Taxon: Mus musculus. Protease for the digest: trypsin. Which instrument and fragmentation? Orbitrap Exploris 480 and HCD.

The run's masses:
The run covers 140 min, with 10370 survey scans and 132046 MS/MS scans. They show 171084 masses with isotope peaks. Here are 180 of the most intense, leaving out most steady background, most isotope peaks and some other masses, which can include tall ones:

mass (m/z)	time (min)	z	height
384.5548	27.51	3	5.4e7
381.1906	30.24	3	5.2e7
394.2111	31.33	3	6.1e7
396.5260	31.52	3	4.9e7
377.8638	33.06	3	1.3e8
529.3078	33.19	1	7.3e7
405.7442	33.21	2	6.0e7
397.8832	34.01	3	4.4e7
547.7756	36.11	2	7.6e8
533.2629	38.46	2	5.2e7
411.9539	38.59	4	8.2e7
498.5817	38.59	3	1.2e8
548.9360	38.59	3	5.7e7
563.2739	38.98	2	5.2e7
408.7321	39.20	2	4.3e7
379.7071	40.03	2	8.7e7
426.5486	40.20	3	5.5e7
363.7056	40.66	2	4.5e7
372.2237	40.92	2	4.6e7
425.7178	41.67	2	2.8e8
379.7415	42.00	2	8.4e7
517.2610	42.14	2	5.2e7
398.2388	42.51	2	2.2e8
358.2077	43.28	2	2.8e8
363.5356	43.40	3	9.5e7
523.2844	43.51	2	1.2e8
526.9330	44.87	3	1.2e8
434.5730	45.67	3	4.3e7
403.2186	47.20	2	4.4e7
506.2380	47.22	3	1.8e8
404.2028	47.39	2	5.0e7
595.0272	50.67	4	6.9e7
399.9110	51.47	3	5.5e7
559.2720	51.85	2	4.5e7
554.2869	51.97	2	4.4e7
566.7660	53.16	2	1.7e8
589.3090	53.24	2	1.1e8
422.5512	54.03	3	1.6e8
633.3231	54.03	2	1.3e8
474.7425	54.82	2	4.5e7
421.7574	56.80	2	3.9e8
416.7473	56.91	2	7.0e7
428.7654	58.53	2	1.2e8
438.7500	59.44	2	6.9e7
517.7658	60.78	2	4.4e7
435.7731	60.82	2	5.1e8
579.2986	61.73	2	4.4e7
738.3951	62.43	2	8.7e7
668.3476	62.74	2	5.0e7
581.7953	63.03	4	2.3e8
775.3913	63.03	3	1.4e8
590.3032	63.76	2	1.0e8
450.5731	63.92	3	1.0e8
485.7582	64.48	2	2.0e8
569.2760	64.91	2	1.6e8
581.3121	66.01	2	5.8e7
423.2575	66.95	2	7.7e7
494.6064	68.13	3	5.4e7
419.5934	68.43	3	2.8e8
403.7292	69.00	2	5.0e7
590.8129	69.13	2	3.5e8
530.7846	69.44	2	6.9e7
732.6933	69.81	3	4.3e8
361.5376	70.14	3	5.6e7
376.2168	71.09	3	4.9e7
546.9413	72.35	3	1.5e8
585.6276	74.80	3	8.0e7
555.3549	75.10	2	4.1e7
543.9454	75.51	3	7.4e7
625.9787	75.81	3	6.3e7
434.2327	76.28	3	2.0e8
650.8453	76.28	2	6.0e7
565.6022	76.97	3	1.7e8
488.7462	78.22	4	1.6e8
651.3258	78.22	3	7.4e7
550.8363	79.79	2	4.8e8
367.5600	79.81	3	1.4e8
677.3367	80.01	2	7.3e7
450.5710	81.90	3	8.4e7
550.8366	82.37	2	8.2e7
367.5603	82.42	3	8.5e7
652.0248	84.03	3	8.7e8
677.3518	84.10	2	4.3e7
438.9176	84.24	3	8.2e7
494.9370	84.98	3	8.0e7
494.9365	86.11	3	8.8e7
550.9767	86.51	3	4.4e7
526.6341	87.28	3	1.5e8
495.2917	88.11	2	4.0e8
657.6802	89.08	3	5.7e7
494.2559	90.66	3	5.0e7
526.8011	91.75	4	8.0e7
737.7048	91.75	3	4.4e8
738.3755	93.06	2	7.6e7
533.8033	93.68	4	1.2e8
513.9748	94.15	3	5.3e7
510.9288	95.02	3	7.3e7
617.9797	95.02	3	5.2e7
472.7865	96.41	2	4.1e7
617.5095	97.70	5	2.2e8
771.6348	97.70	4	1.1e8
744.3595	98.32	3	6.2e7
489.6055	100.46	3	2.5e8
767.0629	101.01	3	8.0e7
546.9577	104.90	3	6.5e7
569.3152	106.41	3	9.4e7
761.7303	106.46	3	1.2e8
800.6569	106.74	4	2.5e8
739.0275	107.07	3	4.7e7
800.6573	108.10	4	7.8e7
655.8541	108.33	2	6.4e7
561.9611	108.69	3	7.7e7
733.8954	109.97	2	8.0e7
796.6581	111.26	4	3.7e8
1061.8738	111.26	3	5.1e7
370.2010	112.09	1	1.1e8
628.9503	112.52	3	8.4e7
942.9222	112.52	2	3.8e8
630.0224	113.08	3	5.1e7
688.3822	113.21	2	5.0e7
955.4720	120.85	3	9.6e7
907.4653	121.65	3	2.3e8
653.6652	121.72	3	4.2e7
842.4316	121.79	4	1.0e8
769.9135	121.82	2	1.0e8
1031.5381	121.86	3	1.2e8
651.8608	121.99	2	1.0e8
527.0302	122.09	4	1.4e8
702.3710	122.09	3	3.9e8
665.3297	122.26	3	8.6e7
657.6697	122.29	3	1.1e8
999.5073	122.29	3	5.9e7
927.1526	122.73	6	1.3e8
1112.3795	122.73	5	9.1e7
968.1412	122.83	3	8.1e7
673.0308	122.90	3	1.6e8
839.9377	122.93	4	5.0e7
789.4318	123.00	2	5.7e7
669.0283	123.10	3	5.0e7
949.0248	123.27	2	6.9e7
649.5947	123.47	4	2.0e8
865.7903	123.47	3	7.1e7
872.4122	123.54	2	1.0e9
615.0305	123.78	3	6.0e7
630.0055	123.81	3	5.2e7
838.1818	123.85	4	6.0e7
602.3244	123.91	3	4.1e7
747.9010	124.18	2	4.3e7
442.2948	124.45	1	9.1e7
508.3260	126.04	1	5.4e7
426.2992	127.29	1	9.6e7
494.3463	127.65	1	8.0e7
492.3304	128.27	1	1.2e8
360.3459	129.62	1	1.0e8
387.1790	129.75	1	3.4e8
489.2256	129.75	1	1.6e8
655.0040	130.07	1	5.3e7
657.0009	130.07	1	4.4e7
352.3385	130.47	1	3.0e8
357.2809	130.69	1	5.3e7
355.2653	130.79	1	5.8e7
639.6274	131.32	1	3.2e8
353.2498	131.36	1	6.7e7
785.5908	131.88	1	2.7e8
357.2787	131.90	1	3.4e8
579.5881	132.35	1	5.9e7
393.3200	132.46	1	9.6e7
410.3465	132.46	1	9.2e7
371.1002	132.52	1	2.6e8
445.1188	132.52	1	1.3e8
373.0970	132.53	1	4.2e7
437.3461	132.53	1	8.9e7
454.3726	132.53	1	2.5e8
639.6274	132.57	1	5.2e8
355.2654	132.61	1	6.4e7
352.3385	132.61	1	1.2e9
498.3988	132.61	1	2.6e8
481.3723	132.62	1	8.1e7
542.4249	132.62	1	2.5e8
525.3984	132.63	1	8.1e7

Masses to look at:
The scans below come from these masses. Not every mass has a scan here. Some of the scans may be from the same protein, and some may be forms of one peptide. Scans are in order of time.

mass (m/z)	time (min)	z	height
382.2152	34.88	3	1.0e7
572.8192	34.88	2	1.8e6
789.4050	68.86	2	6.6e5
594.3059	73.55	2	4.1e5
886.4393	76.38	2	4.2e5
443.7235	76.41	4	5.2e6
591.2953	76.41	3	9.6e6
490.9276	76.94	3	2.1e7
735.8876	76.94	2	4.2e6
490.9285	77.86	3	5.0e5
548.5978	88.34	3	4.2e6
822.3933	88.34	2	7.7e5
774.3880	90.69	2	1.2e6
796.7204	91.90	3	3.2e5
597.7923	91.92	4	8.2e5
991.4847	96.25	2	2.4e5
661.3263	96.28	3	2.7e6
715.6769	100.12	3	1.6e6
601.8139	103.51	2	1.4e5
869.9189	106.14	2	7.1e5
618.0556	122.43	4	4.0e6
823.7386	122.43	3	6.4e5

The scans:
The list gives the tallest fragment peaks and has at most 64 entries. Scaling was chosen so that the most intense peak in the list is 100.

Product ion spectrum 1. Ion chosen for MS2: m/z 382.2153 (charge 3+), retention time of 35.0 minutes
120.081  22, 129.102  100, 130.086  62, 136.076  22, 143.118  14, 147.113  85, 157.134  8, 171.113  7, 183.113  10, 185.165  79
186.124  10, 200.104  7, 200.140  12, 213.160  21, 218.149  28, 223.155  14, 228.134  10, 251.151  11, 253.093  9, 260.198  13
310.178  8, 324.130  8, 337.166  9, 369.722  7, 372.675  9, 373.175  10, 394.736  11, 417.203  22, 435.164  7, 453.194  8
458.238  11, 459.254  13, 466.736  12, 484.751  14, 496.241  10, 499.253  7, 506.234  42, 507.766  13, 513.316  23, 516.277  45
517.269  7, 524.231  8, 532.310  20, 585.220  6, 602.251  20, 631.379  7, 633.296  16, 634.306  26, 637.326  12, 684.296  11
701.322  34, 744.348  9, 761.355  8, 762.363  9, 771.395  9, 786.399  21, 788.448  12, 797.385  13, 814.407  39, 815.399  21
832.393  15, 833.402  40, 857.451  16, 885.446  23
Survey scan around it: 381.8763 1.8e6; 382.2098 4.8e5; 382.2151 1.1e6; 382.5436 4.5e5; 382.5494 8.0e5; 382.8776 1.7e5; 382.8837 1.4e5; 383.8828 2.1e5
Candidates:
1. INESRDVLAK 0.99
Annotation: 129.102 [y(1)-H2O], 147.113 [y(1)], 130.086 [y(1)-NH3], 516.277 [y(9)(2+)], 814.407 [b(7)], 218.149 [y(2)], 507.766 [y(9)-NH3(2+)], 797.385 [b(7)-NH3], 459.254 [y(8)(2+)], 788.448 [y(7)], 200.140 [a(2)], 394.736 [y(7)(2+)], 458.238 [internal SRDV], 228.134 [b(2)]
Probable co-eluting peptide: VLVAQHDAYK (3+), giving 213.160 [b(2)], 310.178 [y(2)], 496.241 [y(4)], 633.296 [y(5)], 761.355 [y(6)], 832.393 [y(7)]

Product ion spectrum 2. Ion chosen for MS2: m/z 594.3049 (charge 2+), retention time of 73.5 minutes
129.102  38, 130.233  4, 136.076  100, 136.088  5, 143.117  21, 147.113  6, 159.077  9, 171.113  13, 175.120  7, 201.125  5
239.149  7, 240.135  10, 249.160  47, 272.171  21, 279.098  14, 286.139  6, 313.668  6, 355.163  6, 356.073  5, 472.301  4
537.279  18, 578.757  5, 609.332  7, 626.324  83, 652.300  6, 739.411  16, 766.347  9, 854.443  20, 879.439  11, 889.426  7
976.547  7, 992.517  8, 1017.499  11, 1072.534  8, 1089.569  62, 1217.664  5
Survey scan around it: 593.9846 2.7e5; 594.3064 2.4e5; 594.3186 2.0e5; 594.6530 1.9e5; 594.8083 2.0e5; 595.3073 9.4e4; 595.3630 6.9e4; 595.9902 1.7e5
Candidates:
1. GLYDLPQEPR 0.99
Annotation: 136.076 [Imm-Y], 626.324 [y(5)], 272.171 [y(2)], 143.117 [a(2)], 854.443 [y(7)], 739.411 [y(6)], 279.098 [internal YD], 171.113 [b(2)], 1017.499 [y(8)], 175.120 [y(1)], 313.668 [y(5)(2+)], 355.163 [internal PQE]

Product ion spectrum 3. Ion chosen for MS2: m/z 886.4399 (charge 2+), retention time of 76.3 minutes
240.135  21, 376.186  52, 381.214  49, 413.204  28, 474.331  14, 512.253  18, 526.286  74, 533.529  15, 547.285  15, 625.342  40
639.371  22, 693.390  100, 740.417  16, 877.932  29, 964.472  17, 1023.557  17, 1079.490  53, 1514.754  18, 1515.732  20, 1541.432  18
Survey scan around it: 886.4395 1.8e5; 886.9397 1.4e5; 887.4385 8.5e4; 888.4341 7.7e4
Candidates:
1. KESFEETLDPFSSKK 0.60
2. something else 0.40
Annotation: 693.390 [y(6)], 1079.490 [b(9)], 877.932 [precursor-NH3(2+)], 240.135 [b(2)-H2O], 1514.754 [y(13)], 964.472 [b(8)], 547.285 [internal PFSSK]

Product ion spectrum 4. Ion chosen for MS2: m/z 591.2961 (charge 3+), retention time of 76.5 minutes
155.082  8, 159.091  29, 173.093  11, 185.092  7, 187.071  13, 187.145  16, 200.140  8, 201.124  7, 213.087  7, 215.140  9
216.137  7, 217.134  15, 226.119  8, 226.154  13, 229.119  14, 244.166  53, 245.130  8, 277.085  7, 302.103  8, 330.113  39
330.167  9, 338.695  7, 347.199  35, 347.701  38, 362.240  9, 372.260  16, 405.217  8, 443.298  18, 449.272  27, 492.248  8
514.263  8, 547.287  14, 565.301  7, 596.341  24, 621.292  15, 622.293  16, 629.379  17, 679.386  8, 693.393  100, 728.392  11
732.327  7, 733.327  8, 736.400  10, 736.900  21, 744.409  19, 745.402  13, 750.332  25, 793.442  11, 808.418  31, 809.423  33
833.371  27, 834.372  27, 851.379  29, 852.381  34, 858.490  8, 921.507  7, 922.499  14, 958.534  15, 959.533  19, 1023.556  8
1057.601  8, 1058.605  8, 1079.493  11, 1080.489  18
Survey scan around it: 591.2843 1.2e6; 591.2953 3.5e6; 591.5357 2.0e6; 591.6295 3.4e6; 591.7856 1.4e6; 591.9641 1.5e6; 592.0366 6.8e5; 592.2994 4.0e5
Candidates:
1. KESFEETLDPFSSKK 0.99
Annotation: 693.393 [y(6)], 347.199 [y(6)(2+)], 808.418 [y(7)], 851.379 [b(7)], 449.272 [y(4)], 834.372 [b(7)-H2O 13C], 833.371 [b(7)-H2O], 750.332 [b(6)], 596.341 [y(5)], 621.292 [b(5)], 547.287 [internal PFSSK], 1079.493 [b(9)], 173.093 [b(3)(2+)], 330.167 [internal TLD], 362.240 [y(3)], 492.248 [b(4)], 216.137 [y(4)-H2O(2+)], 732.327 [b(6)-H2O], 921.507 [y(8)]
Probable co-eluting peptide: EAM[Oxidation]EDGEIDGNKVTLDWAKPK (4+), giving 244.166 [y(2)], 372.260 [y(3)], 443.298 [y(4)], 629.379 [y(5)], 744.409 [y(6)], 958.534 [y(8)], 1057.601 [y(9)]

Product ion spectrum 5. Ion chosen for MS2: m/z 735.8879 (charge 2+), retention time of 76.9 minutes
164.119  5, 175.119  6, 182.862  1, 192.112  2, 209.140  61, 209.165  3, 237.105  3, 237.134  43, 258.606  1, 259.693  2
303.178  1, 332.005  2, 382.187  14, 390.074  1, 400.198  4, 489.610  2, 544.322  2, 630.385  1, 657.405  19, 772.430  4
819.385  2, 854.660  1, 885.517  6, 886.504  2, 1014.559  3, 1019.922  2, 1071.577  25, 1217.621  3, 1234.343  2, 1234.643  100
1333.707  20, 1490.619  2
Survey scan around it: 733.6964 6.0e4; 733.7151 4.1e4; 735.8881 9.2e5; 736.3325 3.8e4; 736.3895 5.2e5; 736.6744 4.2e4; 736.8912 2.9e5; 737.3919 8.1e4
Candidates:
1. HVYGELDLQIQR 0.99
Annotation: 1234.643 [y(10)], 209.140 [a(2)], 237.134 [b(2)], 1071.577 [y(9)], 1333.707 [y(11)], 657.405 [y(5)], 382.187 [b(3)-H2O], 175.119 [y(1)], 885.517 [y(7)], 772.430 [y(6)], 400.198 [b(3)], 1014.559 [y(8)], 1217.621 [y(10)-NH3], 544.322 [y(4)], 303.178 [y(2)]

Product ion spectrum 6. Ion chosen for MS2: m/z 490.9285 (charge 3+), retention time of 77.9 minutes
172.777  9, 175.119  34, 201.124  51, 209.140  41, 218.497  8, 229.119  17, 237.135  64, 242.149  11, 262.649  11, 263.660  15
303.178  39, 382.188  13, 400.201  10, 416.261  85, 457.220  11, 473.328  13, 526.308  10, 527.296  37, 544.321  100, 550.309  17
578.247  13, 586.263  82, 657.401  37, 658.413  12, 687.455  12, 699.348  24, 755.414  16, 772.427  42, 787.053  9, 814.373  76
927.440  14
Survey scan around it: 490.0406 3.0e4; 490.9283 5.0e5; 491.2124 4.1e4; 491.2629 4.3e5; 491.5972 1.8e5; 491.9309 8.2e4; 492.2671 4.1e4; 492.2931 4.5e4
Same neutral mass as scan 5, in a different charge state. The peaks in common include scan 5's b(2), b(3), y(1), y(2), y(4), y(5) and y(6).
Candidates:
1. HVYGELDLQIQR 0.99
Annotation: 544.321 [y(4)], 416.261 [y(3)], 586.263 [b(5)], 814.373 [b(7)], 237.135 [b(2)], 201.124 [internal LD-CO], 772.427 [y(6)], 209.140 [a(2)], 303.178 [y(2)], 527.296 [y(4)-NH3], 657.401 [y(5)], 175.119 [y(1)], 699.348 [b(6)], 229.119 [internal LD], 382.188 [b(3)-H2O], 242.149 [internal LQ], 457.220 [b(4)], 526.308 [y(4)-H2O], 400.201 [b(3)]

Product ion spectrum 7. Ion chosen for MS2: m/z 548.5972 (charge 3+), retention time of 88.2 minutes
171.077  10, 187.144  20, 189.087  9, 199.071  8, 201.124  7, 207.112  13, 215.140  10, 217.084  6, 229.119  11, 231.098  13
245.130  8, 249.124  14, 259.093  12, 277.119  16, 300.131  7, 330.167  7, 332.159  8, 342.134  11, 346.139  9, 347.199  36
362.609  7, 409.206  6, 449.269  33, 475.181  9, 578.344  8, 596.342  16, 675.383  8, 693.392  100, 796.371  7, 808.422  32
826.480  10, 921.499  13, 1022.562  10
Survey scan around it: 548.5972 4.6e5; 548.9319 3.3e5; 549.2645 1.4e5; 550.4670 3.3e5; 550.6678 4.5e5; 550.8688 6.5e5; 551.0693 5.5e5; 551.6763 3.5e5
Against scan 4, this peptide measures about 128.10 Da lighter. The peaks in common include that scan's y(4), y(5), y(6), y(6)(2+), y(7) and y(8).
Candidates:
1. ESFEETLDPFSSKK 0.99
Annotation: 693.392 [y(6)], 347.199 [y(6)(2+)], 449.269 [y(4)], 808.422 [y(7)], 187.144 [internal TL-CO], 277.119 [internal FE], 596.342 [y(5)], 249.124 [internal FE-CO], 921.499 [y(8)], 231.098 [internal ET], 259.093 [internal EE], 229.119 [internal LD], 1022.562 [y(9)], 215.140 [internal TL], 189.087 [a(2)], 475.181 [b(4)-H2O], 346.139 [b(3)-H2O], 332.159 [internal PFS], 675.383 [y(6)-H2O], 245.130 [internal PF], 199.071 [b(2)-H2O], 330.167 [internal TLD], 201.124 [internal LD-CO], 217.084 [b(2)]

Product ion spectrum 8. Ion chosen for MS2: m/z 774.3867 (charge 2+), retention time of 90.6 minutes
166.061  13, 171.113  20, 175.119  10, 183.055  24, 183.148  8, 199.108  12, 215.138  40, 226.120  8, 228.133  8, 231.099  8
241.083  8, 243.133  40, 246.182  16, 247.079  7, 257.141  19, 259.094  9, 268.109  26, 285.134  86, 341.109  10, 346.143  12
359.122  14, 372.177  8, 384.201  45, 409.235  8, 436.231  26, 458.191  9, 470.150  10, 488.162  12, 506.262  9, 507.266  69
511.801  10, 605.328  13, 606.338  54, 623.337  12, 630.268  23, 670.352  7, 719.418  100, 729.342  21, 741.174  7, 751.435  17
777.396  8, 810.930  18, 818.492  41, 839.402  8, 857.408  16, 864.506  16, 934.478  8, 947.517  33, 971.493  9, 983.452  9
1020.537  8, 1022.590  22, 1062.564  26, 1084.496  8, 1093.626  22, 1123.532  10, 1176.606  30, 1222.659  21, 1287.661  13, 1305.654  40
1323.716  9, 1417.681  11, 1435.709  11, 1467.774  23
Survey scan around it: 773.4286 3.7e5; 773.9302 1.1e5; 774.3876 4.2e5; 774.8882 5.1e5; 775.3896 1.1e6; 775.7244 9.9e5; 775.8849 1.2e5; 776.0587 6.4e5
Candidates:
1. IEENDEVLVAGFGR 0.99
Annotation: 719.418 [y(7)], 507.266 [y(5)], 606.338 [y(6)], 818.492 [y(8)], 215.138 [a(2)], 243.133 [b(2)], 1305.654 [y(12)], 947.517 [y(9)], 1176.606 [y(11)], 436.231 [y(4)], 1062.564 [y(10)], 171.113 [internal VA], 359.122 [internal END], 488.162 [internal EEND], 1417.681 [y(13)-NH3], 175.119 [y(1)], 341.109 [internal END-H2O], 259.094 [internal EE], 458.191 [internal NDEV], 231.099 [internal EE-CO], 228.133 [internal VAG], 241.083 [internal EE-H2O], 372.177 [b(3)]

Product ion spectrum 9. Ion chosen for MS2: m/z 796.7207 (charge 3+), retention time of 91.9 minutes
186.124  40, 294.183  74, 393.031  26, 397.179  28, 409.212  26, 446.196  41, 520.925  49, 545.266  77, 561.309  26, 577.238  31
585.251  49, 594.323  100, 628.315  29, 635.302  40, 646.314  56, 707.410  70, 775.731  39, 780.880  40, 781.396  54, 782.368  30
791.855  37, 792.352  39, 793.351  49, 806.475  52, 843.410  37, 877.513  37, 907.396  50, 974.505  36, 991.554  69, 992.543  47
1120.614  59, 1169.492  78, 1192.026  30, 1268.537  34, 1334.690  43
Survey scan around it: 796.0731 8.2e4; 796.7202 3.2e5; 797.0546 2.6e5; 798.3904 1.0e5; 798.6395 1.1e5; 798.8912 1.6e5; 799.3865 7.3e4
Candidates:
1. SRSDVTM[Oxidation]NFDVENAVLGKDFK 0.99
Annotation: 594.323 [y(5)], 1169.492 [b(10)], 545.266 [b(5)], 294.183 [y(2)], 707.410 [y(6)], 991.554 [y(9)], 1120.614 [y(10)], 646.314 [b(6)], 806.475 [y(7)], 907.396 [b(8)], 585.251 [b(10)(2+)], 793.351 [b(7)], 1334.690 [y(12)], 446.196 [b(4)], 186.124 [internal GK], 792.352 [b(14)(2+) 13C], 877.513 [y(8)], 791.855 [b(14)(2+)], 1268.537 [b(11)], 628.315 [b(6)-H2O], 397.179 [b(7)(2+)], 409.212 [y(3)]

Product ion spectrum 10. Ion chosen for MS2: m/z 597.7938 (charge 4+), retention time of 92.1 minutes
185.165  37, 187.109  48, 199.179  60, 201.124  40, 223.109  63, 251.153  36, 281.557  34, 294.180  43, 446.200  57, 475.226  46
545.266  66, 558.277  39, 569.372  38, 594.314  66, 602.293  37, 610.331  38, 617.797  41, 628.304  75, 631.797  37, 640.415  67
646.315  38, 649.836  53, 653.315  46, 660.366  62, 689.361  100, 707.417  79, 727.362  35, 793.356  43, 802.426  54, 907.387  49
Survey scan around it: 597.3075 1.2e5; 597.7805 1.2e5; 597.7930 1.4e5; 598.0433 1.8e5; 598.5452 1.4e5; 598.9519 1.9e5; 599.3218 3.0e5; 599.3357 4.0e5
The same neutral mass as scan 9, in a different charge state and at about the same time. The peaks in common include scan 9's b(4), b(5), b(6), b(7), b(8), y(2), y(5) and y(6).
Candidates:
1. SRSDVTM[Oxidation]NFDVENAVLGKDFK 0.90
Annotation: 707.417 [y(6)], 628.304 [b(6)-H2O], 594.314 [y(5)], 545.266 [b(5)], 446.200 [b(4)], 907.387 [b(8)], 294.180 [y(2)], 793.356 [b(7)], 646.315 [b(6)], 610.331 [y(11)(2+)]

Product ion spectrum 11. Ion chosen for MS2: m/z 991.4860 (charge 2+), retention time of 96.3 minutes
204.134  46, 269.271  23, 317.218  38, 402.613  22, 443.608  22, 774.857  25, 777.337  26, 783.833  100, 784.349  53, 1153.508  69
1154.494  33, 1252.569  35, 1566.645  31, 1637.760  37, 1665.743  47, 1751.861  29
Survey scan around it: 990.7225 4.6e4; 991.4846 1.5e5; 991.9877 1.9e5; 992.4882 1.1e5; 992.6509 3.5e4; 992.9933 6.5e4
Candidates:
1. SRSDVTMNFDVENAVLGK 0.90
Annotation: 783.833 [b(14)(2+)], 1153.508 [b(10)], 1665.743 [b(15)], 204.134 [y(2)], 317.218 [y(3)], 1637.760 [a(15)], 1252.569 [b(11)]

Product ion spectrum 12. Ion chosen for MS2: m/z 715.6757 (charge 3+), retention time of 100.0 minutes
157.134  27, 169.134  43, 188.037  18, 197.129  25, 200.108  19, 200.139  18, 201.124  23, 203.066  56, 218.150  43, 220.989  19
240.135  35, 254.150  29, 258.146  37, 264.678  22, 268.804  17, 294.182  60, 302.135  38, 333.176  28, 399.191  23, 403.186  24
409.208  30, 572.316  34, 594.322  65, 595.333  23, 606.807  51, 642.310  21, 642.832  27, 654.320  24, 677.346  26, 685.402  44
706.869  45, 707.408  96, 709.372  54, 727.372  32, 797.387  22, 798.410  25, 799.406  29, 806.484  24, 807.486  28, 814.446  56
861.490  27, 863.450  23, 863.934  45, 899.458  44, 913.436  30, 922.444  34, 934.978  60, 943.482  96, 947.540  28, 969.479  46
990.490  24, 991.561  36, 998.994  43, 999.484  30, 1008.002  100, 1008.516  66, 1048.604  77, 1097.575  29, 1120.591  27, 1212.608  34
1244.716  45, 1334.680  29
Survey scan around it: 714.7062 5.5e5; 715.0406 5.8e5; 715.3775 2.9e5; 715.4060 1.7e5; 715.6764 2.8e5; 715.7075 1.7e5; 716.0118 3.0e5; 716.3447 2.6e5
Compared with scan 9, the neutral mass is about 243.13 Da lighter. Recurring here: scan 9's y(2), y(3), y(5), y(6), y(7), y(9), y(10) and y(12). Moved by the same mass: that scan's b(4) to 203.066 (b(2) here), b(5) to 302.135 (b(3) here), b(6) to 403.186 (b(4) here).
Candidates:
1. SDVTM[Oxidation]NFDVENAVLGKDFK 0.99
Annotation: 707.408 [y(6)], 594.322 [y(5)], 294.182 [y(2)], 203.066 [b(2)], 302.135 [b(3)], 991.561 [y(9)], 922.444 [y(16)(2+)], 913.436 [y(16)-H2O(2+)], 409.208 [y(3)], 1334.680 [y(12)], 1120.591 [y(10)], 798.410 [y(14)(2+)], 403.186 [b(4)], 806.484 [y(7)]

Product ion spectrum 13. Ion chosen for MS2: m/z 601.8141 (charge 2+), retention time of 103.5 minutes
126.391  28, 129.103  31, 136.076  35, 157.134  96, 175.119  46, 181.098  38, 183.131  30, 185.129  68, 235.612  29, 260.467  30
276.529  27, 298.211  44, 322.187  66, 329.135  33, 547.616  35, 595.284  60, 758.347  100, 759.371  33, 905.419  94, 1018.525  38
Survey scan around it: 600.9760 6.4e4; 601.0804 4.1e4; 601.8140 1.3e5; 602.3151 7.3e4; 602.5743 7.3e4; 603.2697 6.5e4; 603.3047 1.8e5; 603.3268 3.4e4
Candidates:
1. ALLFYGTDFR 0.99
Annotation: 758.347 [y(6)], 157.134 [a(2)], 905.419 [y(7)], 185.129 [b(2)], 322.187 [y(2)], 595.284 [y(5)], 175.119 [y(1)], 298.211 [b(3)], 136.076 [Imm-Y]

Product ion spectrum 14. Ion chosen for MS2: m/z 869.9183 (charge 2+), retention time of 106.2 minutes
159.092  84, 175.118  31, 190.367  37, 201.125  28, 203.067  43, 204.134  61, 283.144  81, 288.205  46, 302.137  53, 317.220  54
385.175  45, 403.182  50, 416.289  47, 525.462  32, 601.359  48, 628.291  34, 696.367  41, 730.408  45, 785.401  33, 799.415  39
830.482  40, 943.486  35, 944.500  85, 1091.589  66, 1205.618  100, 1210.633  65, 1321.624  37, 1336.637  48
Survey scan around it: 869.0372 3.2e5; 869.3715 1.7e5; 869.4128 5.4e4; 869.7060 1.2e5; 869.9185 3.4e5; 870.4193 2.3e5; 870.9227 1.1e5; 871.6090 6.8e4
Against scan 12, the neutral mass is about 406.18 Da lighter. The peaks in common include scan 12's b(2), b(3) and b(4).
Candidates:
1. SDVTMNFDVENAVLGK 0.99
Annotation: 1205.618 [y(11)], 944.500 [y(9)], 1091.589 [y(10)], 204.134 [y(2)], 317.220 [y(3)], 302.137 [b(3)], 403.182 [b(4)], 1336.637 [y(12)], 601.359 [y(6)], 416.289 [y(4)], 385.175 [b(4)-H2O], 730.408 [y(7)], 203.067 [b(2)], 201.125 [internal VT]

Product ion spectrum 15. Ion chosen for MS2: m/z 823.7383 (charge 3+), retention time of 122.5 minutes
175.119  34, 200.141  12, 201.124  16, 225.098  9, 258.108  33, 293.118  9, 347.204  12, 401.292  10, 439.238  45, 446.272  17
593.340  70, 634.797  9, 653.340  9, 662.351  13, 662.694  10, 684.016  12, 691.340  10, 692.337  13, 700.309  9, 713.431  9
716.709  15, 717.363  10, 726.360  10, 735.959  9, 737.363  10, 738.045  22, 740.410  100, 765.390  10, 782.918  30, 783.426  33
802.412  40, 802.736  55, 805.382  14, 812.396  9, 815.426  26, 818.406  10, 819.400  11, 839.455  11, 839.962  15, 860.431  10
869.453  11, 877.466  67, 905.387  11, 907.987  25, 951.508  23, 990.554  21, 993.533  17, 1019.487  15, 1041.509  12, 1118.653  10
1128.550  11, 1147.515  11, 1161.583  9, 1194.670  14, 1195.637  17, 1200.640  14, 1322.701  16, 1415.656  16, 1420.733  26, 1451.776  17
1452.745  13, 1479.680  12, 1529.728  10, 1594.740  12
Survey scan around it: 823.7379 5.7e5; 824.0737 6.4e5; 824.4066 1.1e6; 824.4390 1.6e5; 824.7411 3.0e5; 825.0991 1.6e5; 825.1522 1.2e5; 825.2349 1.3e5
Candidates:
1. AGEYM[Oxidation]SHLLEQGFLHFFVTAR 0.99
Annotation: 740.410 [y(6)], 593.340 [y(5)], 877.466 [y(7)], 439.238 [y(7)(2+)], 802.412 [precursor-CH4SO(3+)], 175.119 [y(1)], 783.426 [y(13)(2+) 13C], 258.108 [b(3)], 782.918 [y(13)(2+)], 907.987 [y(15)(2+)], 951.508 [y(16)(2+)], 990.554 [y(8)], 446.272 [y(4)], 201.124 [internal VT], 1415.656 [b(13)-CH4SO], 1322.701 [y(11)], 839.962 [y(14)(2+) 13C], 347.204 [y(3)], 1147.515 [b(10)], 839.455 [y(14)(2+)], 905.387 [b(8)], 717.363 [y(12)-H2O(2+)], 860.431 [y(7)-NH3], 225.098 [internal SH], 653.340 [y(11)-NH3(2+)]

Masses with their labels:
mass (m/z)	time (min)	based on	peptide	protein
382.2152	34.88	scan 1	INESRDVLAK	F13a1
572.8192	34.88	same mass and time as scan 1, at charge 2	INESRDVLAK	F13a1
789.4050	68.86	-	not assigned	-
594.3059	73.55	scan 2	GLYDLPQEPR	Dok1
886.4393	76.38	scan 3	KESFEETLDPFSSKK (uncertain)	F13a1, if the peptide is right
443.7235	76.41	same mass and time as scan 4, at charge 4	KESFEETLDPFSSKK	F13a1
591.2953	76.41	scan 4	KESFEETLDPFSSKK	F13a1
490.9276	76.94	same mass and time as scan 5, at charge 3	HVYGELDLQIQR	F13a1
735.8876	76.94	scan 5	HVYGELDLQIQR	F13a1
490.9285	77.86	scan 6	HVYGELDLQIQR	F13a1
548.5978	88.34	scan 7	ESFEETLDPFSSKK	F13a1
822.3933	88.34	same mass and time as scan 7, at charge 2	ESFEETLDPFSSKK	F13a1
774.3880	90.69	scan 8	IEENDEVLVAGFGR	Rps23
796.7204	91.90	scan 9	SRSDVTM[Oxidation]NFDVENAVLGKDFK	F13a1
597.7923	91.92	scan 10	SRSDVTM[Oxidation]NFDVENAVLGKDFK	F13a1
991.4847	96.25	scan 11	SRSDVTMNFDVENAVLGK	F13a1
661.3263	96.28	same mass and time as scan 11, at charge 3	SRSDVTMNFDVENAVLGK	F13a1
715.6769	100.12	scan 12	SDVTM[Oxidation]NFDVENAVLGKDFK	F13a1
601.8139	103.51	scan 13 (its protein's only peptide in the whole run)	ALLFYGTDFR	Fut11 (rests on one peptide)
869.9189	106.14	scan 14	SDVTMNFDVENAVLGK	F13a1
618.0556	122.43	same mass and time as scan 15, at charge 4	AGEYM[Oxidation]SHLLEQGFLHFFVTAR	F13a1
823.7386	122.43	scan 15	AGEYM[Oxidation]SHLLEQGFLHFFVTAR	F13a1

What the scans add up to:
- Scans 1, 4, 5, 6, 7, 9, 10, 11, 12, 14 and 15: 9 peptides of Coagulation factor XIII A chain (F13a1, Q8BH61). These scans cover residues 515-535, 571-585, 592-622 and 717-728 of its 732 residues. Scan 3 may belong here too.